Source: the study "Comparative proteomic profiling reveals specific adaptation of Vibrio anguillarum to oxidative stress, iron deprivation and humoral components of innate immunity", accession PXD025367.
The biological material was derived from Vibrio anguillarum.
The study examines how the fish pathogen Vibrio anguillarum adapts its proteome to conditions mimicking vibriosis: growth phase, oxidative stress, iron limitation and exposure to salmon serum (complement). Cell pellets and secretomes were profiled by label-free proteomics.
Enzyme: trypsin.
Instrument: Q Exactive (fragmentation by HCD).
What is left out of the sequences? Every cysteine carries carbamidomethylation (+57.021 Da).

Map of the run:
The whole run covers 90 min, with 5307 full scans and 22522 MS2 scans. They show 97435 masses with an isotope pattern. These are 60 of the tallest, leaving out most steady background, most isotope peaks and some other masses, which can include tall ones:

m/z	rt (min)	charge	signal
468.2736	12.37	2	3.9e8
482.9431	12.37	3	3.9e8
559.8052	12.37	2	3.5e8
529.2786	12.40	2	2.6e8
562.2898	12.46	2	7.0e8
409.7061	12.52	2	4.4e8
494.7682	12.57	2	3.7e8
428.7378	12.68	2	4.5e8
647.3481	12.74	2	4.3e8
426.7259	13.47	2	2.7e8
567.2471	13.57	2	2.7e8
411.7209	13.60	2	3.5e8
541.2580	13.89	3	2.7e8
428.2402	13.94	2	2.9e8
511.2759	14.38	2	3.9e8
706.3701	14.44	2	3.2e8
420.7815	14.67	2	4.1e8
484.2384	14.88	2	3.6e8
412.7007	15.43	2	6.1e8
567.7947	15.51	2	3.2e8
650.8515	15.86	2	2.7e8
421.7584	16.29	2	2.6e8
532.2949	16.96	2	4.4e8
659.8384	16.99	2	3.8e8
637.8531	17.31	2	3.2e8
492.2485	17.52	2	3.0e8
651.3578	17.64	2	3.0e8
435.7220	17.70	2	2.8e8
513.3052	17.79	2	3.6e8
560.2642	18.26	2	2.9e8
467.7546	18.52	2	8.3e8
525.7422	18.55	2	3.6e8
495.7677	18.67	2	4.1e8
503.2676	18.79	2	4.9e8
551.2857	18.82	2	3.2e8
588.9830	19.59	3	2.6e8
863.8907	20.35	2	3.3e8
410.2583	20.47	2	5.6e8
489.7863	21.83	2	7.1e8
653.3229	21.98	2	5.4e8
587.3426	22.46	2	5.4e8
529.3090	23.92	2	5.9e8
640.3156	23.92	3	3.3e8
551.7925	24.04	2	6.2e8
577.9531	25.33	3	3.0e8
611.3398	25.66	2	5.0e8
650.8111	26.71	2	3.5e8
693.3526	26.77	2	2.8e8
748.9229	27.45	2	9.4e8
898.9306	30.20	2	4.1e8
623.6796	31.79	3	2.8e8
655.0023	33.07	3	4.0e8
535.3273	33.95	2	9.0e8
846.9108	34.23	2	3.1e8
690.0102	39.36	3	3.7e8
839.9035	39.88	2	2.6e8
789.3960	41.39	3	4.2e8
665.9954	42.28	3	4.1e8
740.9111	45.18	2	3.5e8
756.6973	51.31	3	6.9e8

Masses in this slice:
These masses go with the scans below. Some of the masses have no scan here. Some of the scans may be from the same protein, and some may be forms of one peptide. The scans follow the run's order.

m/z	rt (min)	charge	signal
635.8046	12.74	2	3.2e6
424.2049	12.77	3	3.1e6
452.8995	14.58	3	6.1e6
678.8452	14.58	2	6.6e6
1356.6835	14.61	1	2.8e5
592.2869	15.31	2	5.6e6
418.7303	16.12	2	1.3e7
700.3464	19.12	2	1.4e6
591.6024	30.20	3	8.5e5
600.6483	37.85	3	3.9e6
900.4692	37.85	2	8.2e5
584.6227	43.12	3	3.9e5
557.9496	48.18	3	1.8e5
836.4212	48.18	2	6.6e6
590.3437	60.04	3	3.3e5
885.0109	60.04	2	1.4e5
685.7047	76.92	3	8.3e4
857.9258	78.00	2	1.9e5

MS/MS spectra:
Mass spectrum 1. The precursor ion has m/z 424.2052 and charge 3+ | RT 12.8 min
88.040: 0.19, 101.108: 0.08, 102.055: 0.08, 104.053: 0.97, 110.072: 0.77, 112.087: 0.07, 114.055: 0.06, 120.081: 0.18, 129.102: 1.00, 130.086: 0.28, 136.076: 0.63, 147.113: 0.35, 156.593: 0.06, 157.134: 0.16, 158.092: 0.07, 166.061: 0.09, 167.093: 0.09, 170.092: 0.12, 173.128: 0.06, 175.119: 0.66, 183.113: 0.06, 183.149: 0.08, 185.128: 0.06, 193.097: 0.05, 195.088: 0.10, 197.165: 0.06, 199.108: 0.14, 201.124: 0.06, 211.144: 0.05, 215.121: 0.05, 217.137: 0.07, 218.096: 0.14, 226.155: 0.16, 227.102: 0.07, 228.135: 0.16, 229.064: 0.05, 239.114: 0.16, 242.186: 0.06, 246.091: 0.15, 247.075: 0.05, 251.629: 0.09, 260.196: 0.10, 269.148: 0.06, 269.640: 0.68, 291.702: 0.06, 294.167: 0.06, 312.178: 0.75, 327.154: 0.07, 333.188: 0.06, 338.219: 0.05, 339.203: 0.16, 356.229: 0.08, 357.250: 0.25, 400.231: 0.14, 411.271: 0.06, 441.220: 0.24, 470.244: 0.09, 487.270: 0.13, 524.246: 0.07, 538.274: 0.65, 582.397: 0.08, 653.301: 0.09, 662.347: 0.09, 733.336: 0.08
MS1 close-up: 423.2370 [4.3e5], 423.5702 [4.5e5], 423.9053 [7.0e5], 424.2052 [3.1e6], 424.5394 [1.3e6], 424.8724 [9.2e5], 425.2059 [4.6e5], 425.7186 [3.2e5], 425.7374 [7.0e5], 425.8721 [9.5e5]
Interpretation: KLNMMDPEHR
Est. probability: 99%
Other contenders: none
Peaks accounted for: [(88.040, "imm D"), (101.108, "a1"), (102.055, "imm E"), (104.053, "imm M"), (110.072, "imm H"), (112.087, "imm R-NH3"), (156.593, "y2++"), (158.092, "y1-NH3"), (175.119, "y1"), (199.108, "internal-PE-CO"), (218.096, "internal-NM-CO"), (227.102, "internal-PE"), (228.135, "internal-LN"), (242.186, "b2"), (246.091, "internal-NM"), (247.075, "internal-MD"), (269.640, "y4++"), (294.167, "y2-H2O"), (312.178, "y2"), (327.154, "y5++"), (338.219, "b3-H2O"), (339.203, "b3-NH3"), (356.229, "b3"), (441.220, "y3"), (470.244, "b4-NH3"), (487.270, "b4"), (538.274, "y4"), (653.301, "y5"), (733.336, "b6")]

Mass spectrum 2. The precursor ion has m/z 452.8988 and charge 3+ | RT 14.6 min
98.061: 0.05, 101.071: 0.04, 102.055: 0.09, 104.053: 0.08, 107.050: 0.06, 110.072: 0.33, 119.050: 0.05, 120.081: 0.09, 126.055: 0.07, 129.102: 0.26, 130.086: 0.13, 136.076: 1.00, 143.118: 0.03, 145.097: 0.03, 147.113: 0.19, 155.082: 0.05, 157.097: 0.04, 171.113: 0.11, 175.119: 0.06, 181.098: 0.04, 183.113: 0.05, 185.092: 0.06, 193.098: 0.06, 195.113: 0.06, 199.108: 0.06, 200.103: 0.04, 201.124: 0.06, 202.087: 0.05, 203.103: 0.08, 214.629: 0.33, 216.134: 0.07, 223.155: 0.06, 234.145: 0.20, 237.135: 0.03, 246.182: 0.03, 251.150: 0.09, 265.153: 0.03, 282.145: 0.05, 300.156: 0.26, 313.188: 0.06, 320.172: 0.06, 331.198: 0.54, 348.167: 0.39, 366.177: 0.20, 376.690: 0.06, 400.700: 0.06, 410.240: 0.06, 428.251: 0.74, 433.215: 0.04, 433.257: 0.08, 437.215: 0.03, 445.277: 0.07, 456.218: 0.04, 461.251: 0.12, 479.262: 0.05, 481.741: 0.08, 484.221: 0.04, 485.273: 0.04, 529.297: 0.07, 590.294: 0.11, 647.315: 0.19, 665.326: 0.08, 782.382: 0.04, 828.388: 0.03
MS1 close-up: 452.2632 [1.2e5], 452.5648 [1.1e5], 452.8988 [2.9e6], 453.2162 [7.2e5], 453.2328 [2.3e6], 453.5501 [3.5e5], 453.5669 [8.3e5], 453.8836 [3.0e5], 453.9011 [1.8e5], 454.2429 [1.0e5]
Interpretation: EVHIEGYTPPSK
Est. probability: 99%
Other contenders: none
Peaks accounted for: [(102.055, "a1"), (110.072, "imm H"), (129.102, "y1-H2O"), (130.086, "y1-NH3"), (136.076, "imm Y"), (147.113, "y1"), (157.097, "y3-H2O++"), (171.113, "internal-TP-CO"), (181.098, "internal-TP-H2O"), (185.092, "internal-PS"), (195.113, "internal-PP"), (199.108, "internal-TP"), (201.124, "a2"), (214.629, "y4++"), (216.134, "y2-H2O"), (223.155, "internal-HI-CO"), (234.145, "y2"), (237.135, "internal-VH"), (251.150, "internal-HI"), (265.153, "y5++"), (282.145, "internal-PPS"), (300.156, "internal-IEG"), (313.188, "y3-H2O"), (331.198, "y3"), (348.167, "b3-H2O"), (366.177, "b3"), (410.240, "y4-H2O"), (428.251, "y4"), (437.215, "internal-HIEG"), (456.218, "b8-H2O++"), (461.251, "b4-H2O"), (479.262, "b4"), (529.297, "y5"), (590.294, "b5-H2O"), (647.315, "b6-H2O"), (665.326, "b6"), (828.388, "b7")]

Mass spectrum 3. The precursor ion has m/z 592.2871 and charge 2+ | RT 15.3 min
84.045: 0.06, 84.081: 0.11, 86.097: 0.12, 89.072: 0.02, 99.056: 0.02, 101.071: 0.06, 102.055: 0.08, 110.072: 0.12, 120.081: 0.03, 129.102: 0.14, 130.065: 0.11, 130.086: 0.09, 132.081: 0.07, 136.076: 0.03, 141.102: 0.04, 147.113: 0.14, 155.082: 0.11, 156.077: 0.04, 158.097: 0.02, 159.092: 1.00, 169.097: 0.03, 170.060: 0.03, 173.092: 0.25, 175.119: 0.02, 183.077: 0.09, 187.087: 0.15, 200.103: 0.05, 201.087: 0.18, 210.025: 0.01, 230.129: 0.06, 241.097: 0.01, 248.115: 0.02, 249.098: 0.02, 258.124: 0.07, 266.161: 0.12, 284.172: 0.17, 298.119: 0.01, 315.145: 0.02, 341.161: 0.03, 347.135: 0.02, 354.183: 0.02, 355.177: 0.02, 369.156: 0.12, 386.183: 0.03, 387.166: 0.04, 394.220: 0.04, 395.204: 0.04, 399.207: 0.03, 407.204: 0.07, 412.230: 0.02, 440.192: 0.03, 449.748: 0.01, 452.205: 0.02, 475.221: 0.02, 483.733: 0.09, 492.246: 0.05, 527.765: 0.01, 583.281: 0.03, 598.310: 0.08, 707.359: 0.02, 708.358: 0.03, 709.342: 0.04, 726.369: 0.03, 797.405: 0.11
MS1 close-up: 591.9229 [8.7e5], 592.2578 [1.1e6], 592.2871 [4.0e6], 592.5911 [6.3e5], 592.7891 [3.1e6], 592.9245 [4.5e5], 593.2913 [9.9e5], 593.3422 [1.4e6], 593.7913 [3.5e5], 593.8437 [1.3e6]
Interpretation: EAWAQWQHK
Est. probability: 99%
Other contenders: none
Peaks accounted for: [(84.045, "imm E-H2O"), (84.081, "imm K-NH3"), (101.071, "imm Q"), (102.055, "a1"), (110.072, "imm H"), (129.102, "y1-H2O"), (130.086, "y1-NH3"), (147.113, "y1"), (159.092, "imm W"), (173.092, "a2"), (183.077, "b2-H2O"), (200.103, "internal-AQ"), (201.087, "b2"), (230.129, "internal-AW-CO"), (258.124, "internal-AW"), (266.161, "y2-H2O"), (284.172, "y2"), (315.145, "internal-QW"), (355.177, "y5-NH3++"), (369.156, "b3-H2O"), (386.183, "internal-WAQ"), (387.166, "b3"), (394.220, "y3-H2O"), (395.204, "y3-NH3"), (399.207, "y6++"), (412.230, "y3"), (440.192, "b4-H2O"), (452.205, "internal-WQH"), (483.733, "y7-NH3++"), (492.246, "y7++"), (527.765, "y8++"), (583.281, "prec-H2O++"), (598.310, "y4"), (709.342, "y5-NH3"), (726.369, "y5"), (797.405, "y6")]

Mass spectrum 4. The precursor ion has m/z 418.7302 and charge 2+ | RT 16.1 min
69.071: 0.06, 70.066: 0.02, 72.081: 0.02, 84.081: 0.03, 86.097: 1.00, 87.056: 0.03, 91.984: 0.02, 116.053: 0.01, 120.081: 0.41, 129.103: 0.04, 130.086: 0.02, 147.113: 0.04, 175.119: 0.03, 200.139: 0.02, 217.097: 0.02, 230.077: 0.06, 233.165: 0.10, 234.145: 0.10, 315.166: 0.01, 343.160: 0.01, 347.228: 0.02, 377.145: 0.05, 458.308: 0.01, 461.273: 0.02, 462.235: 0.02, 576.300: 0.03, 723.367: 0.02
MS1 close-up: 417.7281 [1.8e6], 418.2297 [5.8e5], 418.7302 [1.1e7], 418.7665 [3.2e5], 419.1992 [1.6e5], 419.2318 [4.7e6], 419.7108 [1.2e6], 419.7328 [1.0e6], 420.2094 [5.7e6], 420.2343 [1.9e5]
Interpretation: IFDNISK
Est. probability: 95%
Other contenders: none
Peaks accounted for: [(84.081, "imm K-NH3"), (86.097, "imm L/I"), (87.056, "imm N"), (120.081, "imm F"), (129.103, "y1-H2O"), (130.086, "y1-NH3"), (147.113, "y1"), (230.077, "internal-DN"), (233.165, "a2"), (234.145, "y2"), (315.166, "internal-NIS"), (343.160, "internal-DNI"), (347.228, "y3"), (377.145, "internal-FDN"), (461.273, "y4"), (576.300, "y5"), (723.367, "y6")]

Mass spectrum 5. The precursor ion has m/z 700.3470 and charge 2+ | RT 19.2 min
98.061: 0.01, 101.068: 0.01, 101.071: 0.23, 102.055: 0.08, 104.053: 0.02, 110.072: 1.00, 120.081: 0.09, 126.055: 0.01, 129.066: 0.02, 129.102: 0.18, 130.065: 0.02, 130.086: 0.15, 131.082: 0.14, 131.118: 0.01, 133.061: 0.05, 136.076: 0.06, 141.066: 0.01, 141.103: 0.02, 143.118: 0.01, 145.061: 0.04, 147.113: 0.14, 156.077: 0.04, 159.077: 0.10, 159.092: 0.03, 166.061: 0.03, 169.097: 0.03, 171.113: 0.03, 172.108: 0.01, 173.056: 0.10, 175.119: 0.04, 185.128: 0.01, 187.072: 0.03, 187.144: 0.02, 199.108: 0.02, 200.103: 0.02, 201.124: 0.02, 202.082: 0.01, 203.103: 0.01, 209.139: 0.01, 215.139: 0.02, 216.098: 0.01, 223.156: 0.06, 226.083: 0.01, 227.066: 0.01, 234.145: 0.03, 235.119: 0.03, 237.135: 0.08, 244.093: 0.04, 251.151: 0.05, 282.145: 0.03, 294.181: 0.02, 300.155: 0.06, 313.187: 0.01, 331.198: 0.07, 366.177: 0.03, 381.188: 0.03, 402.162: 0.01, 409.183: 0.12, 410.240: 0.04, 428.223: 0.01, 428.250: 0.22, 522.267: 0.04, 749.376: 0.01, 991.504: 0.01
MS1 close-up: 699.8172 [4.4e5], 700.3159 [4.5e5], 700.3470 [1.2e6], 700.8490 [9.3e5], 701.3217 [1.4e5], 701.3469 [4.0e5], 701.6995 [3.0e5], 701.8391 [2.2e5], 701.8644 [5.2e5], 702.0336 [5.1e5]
Relative to scan 2, the neutral mass is about 43.00 Da heavier. The peaks in common include that scan's y1, y2, y3 and y4. Shifted by that mass: scan 2's b3 to 409.183, b4 to 522.267.
Interpretation: [Carbamyl]-EVHIEGYTPPSK
Est. probability: 90%
Other contenders: none
Peaks accounted for: [(102.055, "imm E"), (110.072, "imm H"), (129.102, "y1-H2O"), (130.086, "y1-NH3"), (136.076, "imm Y"), (145.061, "a1"), (147.113, "y1"), (159.077, "internal-EG-CO"), (171.113, "internal-TP-CO"), (173.056, "b1"), (187.072, "internal-EG"), (199.108, "internal-TP"), (209.139, "internal-VH-CO"), (223.156, "internal-HI-CO"), (234.145, "y2"), (237.135, "internal-VH"), (251.151, "internal-HI"), (282.145, "internal-PPS"), (300.155, "internal-IEG"), (313.187, "y3-H2O"), (331.198, "y3"), (381.188, "a3"), (409.183, "b3"), (410.240, "y4-H2O"), (428.250, "y4"), (522.267, "b4"), (749.376, "y7"), (991.504, "y9")]

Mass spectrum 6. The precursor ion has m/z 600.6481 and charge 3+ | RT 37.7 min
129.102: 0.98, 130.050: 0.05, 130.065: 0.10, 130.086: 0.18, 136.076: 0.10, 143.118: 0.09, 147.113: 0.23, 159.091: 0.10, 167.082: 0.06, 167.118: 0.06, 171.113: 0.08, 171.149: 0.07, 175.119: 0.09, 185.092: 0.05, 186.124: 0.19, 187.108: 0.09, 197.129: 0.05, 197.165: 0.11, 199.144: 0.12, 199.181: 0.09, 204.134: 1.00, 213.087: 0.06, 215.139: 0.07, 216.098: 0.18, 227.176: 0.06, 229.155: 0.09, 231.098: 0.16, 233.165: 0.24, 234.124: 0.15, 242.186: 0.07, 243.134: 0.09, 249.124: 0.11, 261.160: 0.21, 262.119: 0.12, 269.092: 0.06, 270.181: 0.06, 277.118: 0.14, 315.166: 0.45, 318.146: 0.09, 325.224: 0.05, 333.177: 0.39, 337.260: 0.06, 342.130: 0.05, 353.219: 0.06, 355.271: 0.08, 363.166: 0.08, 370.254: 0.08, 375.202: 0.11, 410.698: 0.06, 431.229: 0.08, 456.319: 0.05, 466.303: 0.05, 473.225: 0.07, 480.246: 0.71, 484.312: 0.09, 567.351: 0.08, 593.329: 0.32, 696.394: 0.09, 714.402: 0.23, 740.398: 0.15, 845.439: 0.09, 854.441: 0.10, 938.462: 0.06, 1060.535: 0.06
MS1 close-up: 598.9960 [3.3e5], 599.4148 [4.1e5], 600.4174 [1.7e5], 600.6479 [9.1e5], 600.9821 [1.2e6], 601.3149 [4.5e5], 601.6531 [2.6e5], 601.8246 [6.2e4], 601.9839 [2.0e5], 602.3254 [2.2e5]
Interpretation: KLLETEMTNFLFEGK
Est. probability: 99%
Other contenders: none
Peaks accounted for: [(129.102, "y1-H2O"), (130.086, "y1-NH3"), (147.113, "y1"), (186.124, "y2-H2O"), (187.108, "y2-NH3"), (199.181, "internal-LL-CO"), (204.134, "y2"), (213.087, "internal-ET-H2O"), (215.139, "internal-LE-CO"), (216.098, "internal-TN"), (227.176, "internal-LL"), (231.098, "internal-ET"), (233.165, "internal-FL-CO"), (234.124, "internal-NF-CO"), (242.186, "b2"), (243.134, "internal-LE"), (249.124, "internal-FE-CO"), (261.160, "internal-FL"), (262.119, "internal-NF"), (277.118, "internal-FE"), (315.166, "y3-H2O"), (333.177, "y3"), (337.260, "b3-H2O"), (355.271, "b3"), (363.166, "internal-TNF"), (375.202, "internal-NFL"), (456.319, "a4"), (466.303, "b4-H2O"), (473.225, "internal-LETE"), (480.246, "y4"), (484.312, "b4"), (567.351, "b5-H2O"), (593.329, "y5"), (696.394, "b6-H2O"), (714.402, "b6"), (740.398, "y6"), (845.439, "b7"), (854.441, "y7"), (938.462, "y8-NH3"), (1060.535, "b9")]

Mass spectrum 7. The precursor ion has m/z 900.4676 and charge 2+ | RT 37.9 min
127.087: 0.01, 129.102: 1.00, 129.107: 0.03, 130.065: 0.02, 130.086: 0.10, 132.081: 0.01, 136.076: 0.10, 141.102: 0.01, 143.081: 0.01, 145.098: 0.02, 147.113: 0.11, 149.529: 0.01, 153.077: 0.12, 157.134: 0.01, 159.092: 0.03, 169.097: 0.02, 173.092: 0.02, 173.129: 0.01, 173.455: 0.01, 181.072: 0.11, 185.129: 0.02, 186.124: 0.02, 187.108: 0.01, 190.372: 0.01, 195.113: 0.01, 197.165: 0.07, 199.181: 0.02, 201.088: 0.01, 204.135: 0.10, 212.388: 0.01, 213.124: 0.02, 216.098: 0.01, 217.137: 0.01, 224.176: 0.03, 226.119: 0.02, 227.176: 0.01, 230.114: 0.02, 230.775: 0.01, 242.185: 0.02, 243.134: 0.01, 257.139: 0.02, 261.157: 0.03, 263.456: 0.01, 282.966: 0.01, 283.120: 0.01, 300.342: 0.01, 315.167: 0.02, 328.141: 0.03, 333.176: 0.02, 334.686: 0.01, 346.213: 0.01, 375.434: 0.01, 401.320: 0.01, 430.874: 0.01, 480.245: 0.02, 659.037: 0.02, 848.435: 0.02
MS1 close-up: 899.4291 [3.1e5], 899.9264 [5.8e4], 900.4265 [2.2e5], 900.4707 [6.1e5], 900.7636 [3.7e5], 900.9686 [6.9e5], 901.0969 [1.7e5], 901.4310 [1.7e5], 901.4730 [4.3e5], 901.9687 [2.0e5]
Same neutral mass as scan 6, in a different charge state and at about the same time. The peaks in common include that scan's b2, y1, y2, y3 and y4.
Interpretation: KLLETEMTNFLFEGK
Est. probability: 90%
Other contenders: none
Peaks accounted for: [(129.102, "y1-H2O"), (130.086, "y1-NH3"), (147.113, "y1"), (186.124, "y2-H2O"), (187.108, "y2-NH3"), (204.135, "y2"), (224.176, "b2-H2O"), (242.185, "b2"), (315.167, "y3-H2O"), (333.176, "y3"), (480.245, "y4")]

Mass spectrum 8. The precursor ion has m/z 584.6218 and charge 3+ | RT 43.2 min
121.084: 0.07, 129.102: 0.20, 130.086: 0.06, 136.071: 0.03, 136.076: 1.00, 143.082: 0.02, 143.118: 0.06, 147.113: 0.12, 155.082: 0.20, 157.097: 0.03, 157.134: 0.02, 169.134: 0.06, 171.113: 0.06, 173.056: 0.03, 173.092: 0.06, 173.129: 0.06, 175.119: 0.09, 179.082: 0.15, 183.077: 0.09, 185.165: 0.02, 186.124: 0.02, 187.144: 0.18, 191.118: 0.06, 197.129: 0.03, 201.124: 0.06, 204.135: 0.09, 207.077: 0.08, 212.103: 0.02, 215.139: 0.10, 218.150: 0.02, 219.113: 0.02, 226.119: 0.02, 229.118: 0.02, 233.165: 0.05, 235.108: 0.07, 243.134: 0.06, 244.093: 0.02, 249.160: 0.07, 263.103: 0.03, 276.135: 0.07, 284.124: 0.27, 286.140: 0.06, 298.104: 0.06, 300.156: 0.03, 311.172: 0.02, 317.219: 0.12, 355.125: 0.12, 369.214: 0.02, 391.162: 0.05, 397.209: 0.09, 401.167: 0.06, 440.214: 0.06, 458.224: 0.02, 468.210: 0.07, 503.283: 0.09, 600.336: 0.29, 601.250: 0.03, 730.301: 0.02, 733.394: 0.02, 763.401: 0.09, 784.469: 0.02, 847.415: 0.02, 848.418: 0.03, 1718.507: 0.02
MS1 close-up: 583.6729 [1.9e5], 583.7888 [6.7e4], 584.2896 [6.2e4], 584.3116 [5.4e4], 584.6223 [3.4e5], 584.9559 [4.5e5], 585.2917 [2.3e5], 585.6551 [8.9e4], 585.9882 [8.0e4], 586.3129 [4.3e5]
Interpretation: EADGLDFQLYPGELGK
Est. probability: 90%
Other contenders: none
Peaks accounted for: [(129.102, "y1-H2O"), (130.086, "y1-NH3"), (136.076, "imm Y"), (143.118, "internal-GL-CO"), (147.113, "y1"), (155.082, "internal-PG"), (171.113, "internal-GL"), (173.056, "internal-DG"), (173.092, "a2"), (183.077, "b2-H2O"), (186.124, "y2-H2O"), (201.124, "internal-LD-CO"), (204.135, "y2"), (215.139, "internal-EL-CO"), (229.118, "internal-LD"), (235.108, "internal-DF-CO"), (243.134, "internal-EL"), (244.093, "internal-ADG"), (263.103, "internal-DF"), (276.135, "internal-FQ"), (284.124, "internal-PGE"), (286.140, "internal-DGL"), (298.104, "b3-H2O"), (300.156, "internal-GEL"), (317.219, "y3"), (355.125, "b4-H2O"), (391.162, "internal-DFQ"), (397.209, "internal-PGEL"), (401.167, "internal-DGLD"), (468.210, "b5-H2O"), (503.283, "y5"), (600.336, "y6"), (601.250, "b6"), (730.301, "b7-H2O"), (763.401, "y7")]

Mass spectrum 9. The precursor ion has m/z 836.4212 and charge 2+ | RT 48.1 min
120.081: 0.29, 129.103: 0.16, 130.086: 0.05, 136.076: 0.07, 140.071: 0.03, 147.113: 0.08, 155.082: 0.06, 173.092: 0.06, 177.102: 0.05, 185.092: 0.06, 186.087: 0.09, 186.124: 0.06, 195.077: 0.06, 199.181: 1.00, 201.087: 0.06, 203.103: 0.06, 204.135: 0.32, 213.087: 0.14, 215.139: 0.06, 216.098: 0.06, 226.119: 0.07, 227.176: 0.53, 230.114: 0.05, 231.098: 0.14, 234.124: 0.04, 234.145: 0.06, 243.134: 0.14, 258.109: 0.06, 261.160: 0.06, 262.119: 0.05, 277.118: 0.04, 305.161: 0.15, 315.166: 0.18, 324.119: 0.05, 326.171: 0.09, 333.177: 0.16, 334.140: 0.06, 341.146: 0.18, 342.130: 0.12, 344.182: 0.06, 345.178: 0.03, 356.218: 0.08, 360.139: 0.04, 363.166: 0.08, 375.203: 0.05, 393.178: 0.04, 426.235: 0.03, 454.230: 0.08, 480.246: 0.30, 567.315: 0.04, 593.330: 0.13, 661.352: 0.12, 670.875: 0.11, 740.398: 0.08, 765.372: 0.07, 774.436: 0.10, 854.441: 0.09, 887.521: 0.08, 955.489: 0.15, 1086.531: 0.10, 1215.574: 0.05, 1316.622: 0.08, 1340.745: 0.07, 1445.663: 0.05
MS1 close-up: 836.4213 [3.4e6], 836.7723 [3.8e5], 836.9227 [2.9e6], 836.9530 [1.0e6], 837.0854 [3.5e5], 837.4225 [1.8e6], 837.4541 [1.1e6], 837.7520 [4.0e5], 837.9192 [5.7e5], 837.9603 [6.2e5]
Compared with scan 7, this peptide measures about 128.09 Da lighter. Recurring here: scan 7's y1, y2, y3 and y4.
Interpretation: LLETEMTNFLFEGK
Est. probability: 99%
Other contenders: none
Peaks accounted for: [(120.081, "imm F"), (129.103, "y1-H2O"), (130.086, "y1-NH3"), (147.113, "y1"), (186.124, "y2-H2O"), (199.181, "a2"), (203.103, "internal-ET-CO"), (204.135, "y2"), (213.087, "internal-ET-H2O"), (215.139, "internal-LE-CO"), (216.098, "internal-TN"), (227.176, "b2"), (231.098, "internal-ET"), (234.124, "internal-NF-CO"), (243.134, "internal-LE"), (261.160, "internal-FL"), (262.119, "internal-NF"), (277.118, "internal-FE"), (315.166, "y3-H2O"), (326.171, "internal-LET-H2O"), (333.177, "y3"), (334.140, "internal-FEG"), (342.130, "internal-ETE-H2O"), (344.182, "internal-LET"), (356.218, "b3"), (360.139, "internal-ETE"), (363.166, "internal-TNF"), (375.203, "internal-NFL"), (480.246, "y4"), (593.330, "y5"), (740.398, "y6"), (854.441, "y7"), (955.489, "y8"), (1086.531, "y9"), (1215.574, "y10"), (1316.622, "y11"), (1445.663, "y12")]
Likely co-fragmented peptide: AGGFPGADIILGQIESK [z=2] - b3 186.087, y2 234.145, y6 661.352, y7 774.436, y8 887.521, y13 1340.745

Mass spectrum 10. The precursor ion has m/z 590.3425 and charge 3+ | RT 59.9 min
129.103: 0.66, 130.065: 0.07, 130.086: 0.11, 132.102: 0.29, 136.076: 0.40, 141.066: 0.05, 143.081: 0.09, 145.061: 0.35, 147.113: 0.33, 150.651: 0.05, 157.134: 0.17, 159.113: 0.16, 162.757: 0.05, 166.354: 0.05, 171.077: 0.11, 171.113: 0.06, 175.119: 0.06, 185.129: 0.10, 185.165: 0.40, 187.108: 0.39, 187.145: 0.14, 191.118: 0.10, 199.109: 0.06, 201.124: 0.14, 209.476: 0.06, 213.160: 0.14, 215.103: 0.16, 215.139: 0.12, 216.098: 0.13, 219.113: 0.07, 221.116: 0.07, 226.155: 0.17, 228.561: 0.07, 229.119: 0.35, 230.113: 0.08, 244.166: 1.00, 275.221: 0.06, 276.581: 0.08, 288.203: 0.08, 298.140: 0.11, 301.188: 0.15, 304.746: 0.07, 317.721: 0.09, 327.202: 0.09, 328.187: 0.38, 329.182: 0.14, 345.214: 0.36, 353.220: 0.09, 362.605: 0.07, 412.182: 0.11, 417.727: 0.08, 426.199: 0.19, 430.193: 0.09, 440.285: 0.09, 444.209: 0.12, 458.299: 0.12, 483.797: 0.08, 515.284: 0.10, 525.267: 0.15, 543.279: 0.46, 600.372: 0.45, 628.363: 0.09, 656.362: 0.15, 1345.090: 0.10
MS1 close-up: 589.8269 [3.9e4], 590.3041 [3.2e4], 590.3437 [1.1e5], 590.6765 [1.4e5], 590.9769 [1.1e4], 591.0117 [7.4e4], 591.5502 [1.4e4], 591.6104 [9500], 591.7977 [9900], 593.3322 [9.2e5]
Interpretation: SGAIDVIVIDSVAALTPK
Est. probability: 99%
Other contenders: none
Peaks accounted for: [(129.103, "y1-H2O"), (130.086, "y1-NH3"), (143.081, "internal-AA"), (145.061, "b2"), (147.113, "y1"), (157.134, "internal-AI-CO"), (159.113, "internal-SV-CO"), (171.113, "internal-VA"), (185.129, "internal-AI"), (185.165, "internal-VI-CO"), (187.108, "internal-SV"), (187.145, "internal-LT-CO"), (199.109, "internal-TP"), (201.124, "internal-ID-CO"), (213.160, "internal-VI"), (215.103, "internal-DV"), (215.139, "internal-LT"), (216.098, "b3"), (226.155, "y2-H2O"), (229.119, "internal-ID"), (244.166, "y2"), (301.188, "a4"), (327.202, "y3-H2O"), (328.187, "y3-NH3"), (329.182, "b4"), (345.214, "y3"), (426.199, "b5-H2O"), (440.285, "y4-H2O"), (444.209, "b5"), (458.299, "y4"), (515.284, "a6"), (525.267, "b6-H2O"), (543.279, "b6"), (600.372, "y6"), (628.363, "a7"), (656.362, "b7")]

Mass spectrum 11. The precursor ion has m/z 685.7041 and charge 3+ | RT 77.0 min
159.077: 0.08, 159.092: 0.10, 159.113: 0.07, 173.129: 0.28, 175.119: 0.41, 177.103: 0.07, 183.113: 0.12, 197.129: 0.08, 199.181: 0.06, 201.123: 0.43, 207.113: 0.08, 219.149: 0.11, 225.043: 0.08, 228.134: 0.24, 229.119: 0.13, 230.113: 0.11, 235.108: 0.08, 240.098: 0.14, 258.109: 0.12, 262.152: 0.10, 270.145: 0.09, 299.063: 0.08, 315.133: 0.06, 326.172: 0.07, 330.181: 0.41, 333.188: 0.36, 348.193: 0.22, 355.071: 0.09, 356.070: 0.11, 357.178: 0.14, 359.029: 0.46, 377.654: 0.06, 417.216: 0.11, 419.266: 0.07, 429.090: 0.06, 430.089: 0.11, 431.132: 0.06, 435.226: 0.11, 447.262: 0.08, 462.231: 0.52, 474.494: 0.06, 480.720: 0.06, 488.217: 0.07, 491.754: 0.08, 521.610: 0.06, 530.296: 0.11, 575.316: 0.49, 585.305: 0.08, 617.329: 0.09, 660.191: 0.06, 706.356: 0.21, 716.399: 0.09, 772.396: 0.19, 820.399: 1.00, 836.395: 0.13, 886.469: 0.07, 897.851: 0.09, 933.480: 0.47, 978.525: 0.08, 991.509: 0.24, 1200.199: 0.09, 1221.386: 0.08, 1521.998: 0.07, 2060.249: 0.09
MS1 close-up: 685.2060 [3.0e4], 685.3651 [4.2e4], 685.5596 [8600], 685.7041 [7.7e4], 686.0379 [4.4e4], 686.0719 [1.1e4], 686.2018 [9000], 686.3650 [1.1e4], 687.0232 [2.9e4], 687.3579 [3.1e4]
Interpretation: no peptide assigned

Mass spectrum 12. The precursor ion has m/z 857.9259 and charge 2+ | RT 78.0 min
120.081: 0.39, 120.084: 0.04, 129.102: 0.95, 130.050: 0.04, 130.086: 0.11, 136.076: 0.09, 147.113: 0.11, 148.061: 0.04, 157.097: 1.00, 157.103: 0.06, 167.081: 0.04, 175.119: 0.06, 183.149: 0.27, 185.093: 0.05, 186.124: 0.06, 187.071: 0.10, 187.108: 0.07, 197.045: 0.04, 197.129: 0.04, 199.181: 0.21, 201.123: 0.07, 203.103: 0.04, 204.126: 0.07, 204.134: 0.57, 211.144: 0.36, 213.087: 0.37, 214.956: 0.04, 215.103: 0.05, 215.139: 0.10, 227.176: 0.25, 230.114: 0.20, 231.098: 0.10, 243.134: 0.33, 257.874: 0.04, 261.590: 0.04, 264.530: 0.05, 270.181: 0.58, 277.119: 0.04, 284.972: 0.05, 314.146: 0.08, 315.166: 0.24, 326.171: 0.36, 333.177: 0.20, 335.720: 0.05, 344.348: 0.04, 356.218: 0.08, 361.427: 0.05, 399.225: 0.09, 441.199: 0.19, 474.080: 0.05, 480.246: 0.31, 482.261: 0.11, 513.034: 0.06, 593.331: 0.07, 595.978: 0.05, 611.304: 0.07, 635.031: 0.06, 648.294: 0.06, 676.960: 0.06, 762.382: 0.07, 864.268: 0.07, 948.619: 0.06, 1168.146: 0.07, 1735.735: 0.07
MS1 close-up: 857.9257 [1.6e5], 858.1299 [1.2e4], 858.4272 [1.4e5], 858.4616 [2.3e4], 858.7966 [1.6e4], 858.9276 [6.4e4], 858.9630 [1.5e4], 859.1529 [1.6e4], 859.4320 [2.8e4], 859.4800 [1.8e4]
Compared with scan 9, this peptide measures about 43.01 Da heavier. Shared peaks include that scan's y1, y2, y3, y4 and y5. Shifted by that mass: that scan's b2 to 270.181, b3 to 399.225.
Interpretation: [Carbamyl]-LLETEMTNFLFEGK
Est. probability: 90%
Other contenders: none
Peaks accounted for: [(120.081, "imm F"), (129.102, "a1"), (130.086, "y1-NH3"), (147.113, "y1"), (157.097, "b1"), (186.124, "y2-H2O"), (187.071, "internal-EG"), (187.108, "y2-NH3"), (203.103, "internal-ET-CO"), (204.134, "y2"), (213.087, "internal-ET-H2O"), (215.139, "internal-LE-CO"), (231.098, "internal-ET"), (243.134, "internal-LE"), (270.181, "b2"), (277.119, "internal-FE"), (315.166, "y3-H2O"), (333.177, "y3"), (399.225, "b3"), (480.246, "y4"), (482.261, "b4-H2O"), (593.331, "y5"), (611.304, "b5-H2O")]

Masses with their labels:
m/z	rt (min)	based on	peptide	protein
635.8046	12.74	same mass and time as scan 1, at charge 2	KLNMMDPEHR	Probable Fe(2+)-trafficking protein (A0A191W1B3)
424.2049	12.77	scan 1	KLNMMDPEHR	Probable Fe(2+)-trafficking protein (A0A191W1B3)
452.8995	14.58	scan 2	EVHIEGYTPPSK	Probable Fe(2+)-trafficking protein (A0A191W1B3)
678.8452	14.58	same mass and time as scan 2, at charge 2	EVHIEGYTPPSK	Probable Fe(2+)-trafficking protein (A0A191W1B3)
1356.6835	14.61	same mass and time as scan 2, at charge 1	EVHIEGYTPPSK	Probable Fe(2+)-trafficking protein (A0A191W1B3)
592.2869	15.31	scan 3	EAWAQWQHK	Probable Fe(2+)-trafficking protein (A0A191W1B3)
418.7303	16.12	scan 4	IFDNISK	Probable Fe(2+)-trafficking protein (A0A191W1B3)
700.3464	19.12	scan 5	[Carbamyl]-EVHIEGYTPPSK	Probable Fe(2+)-trafficking protein (A0A191W1B3)
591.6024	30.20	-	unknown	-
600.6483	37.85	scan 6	KLLETEMTNFLFEGK	Probable Fe(2+)-trafficking protein (A0A191W1B3)
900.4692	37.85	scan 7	KLLETEMTNFLFEGK	Probable Fe(2+)-trafficking protein (A0A191W1B3)
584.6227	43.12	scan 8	EADGLDFQLYPGELGK	Probable Fe(2+)-trafficking protein (A0A191W1B3)
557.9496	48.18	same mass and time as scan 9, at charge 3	LLETEMTNFLFEGK	Probable Fe(2+)-trafficking protein (A0A191W1B3)
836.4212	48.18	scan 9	LLETEMTNFLFEGK	Probable Fe(2+)-trafficking protein (A0A191W1B3)
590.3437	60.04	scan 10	SGAIDVIVIDSVAALTPK	recA
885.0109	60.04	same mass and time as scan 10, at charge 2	SGAIDVIVIDSVAALTPK	recA
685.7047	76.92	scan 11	unknown	-
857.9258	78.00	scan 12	[Carbamyl]-LLETEMTNFLFEGK	Probable Fe(2+)-trafficking protein (A0A191W1B3)

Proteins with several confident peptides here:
- Scans 1, 2, 3, 4, 5, 6, 7, 8, 9 and 12: 7 peptides of Probable Fe(2+)-trafficking protein (DYL72_09740, A0A191W1B3). These scans cover residues 13-28, 30-45 and 54-90 of its 90 residues.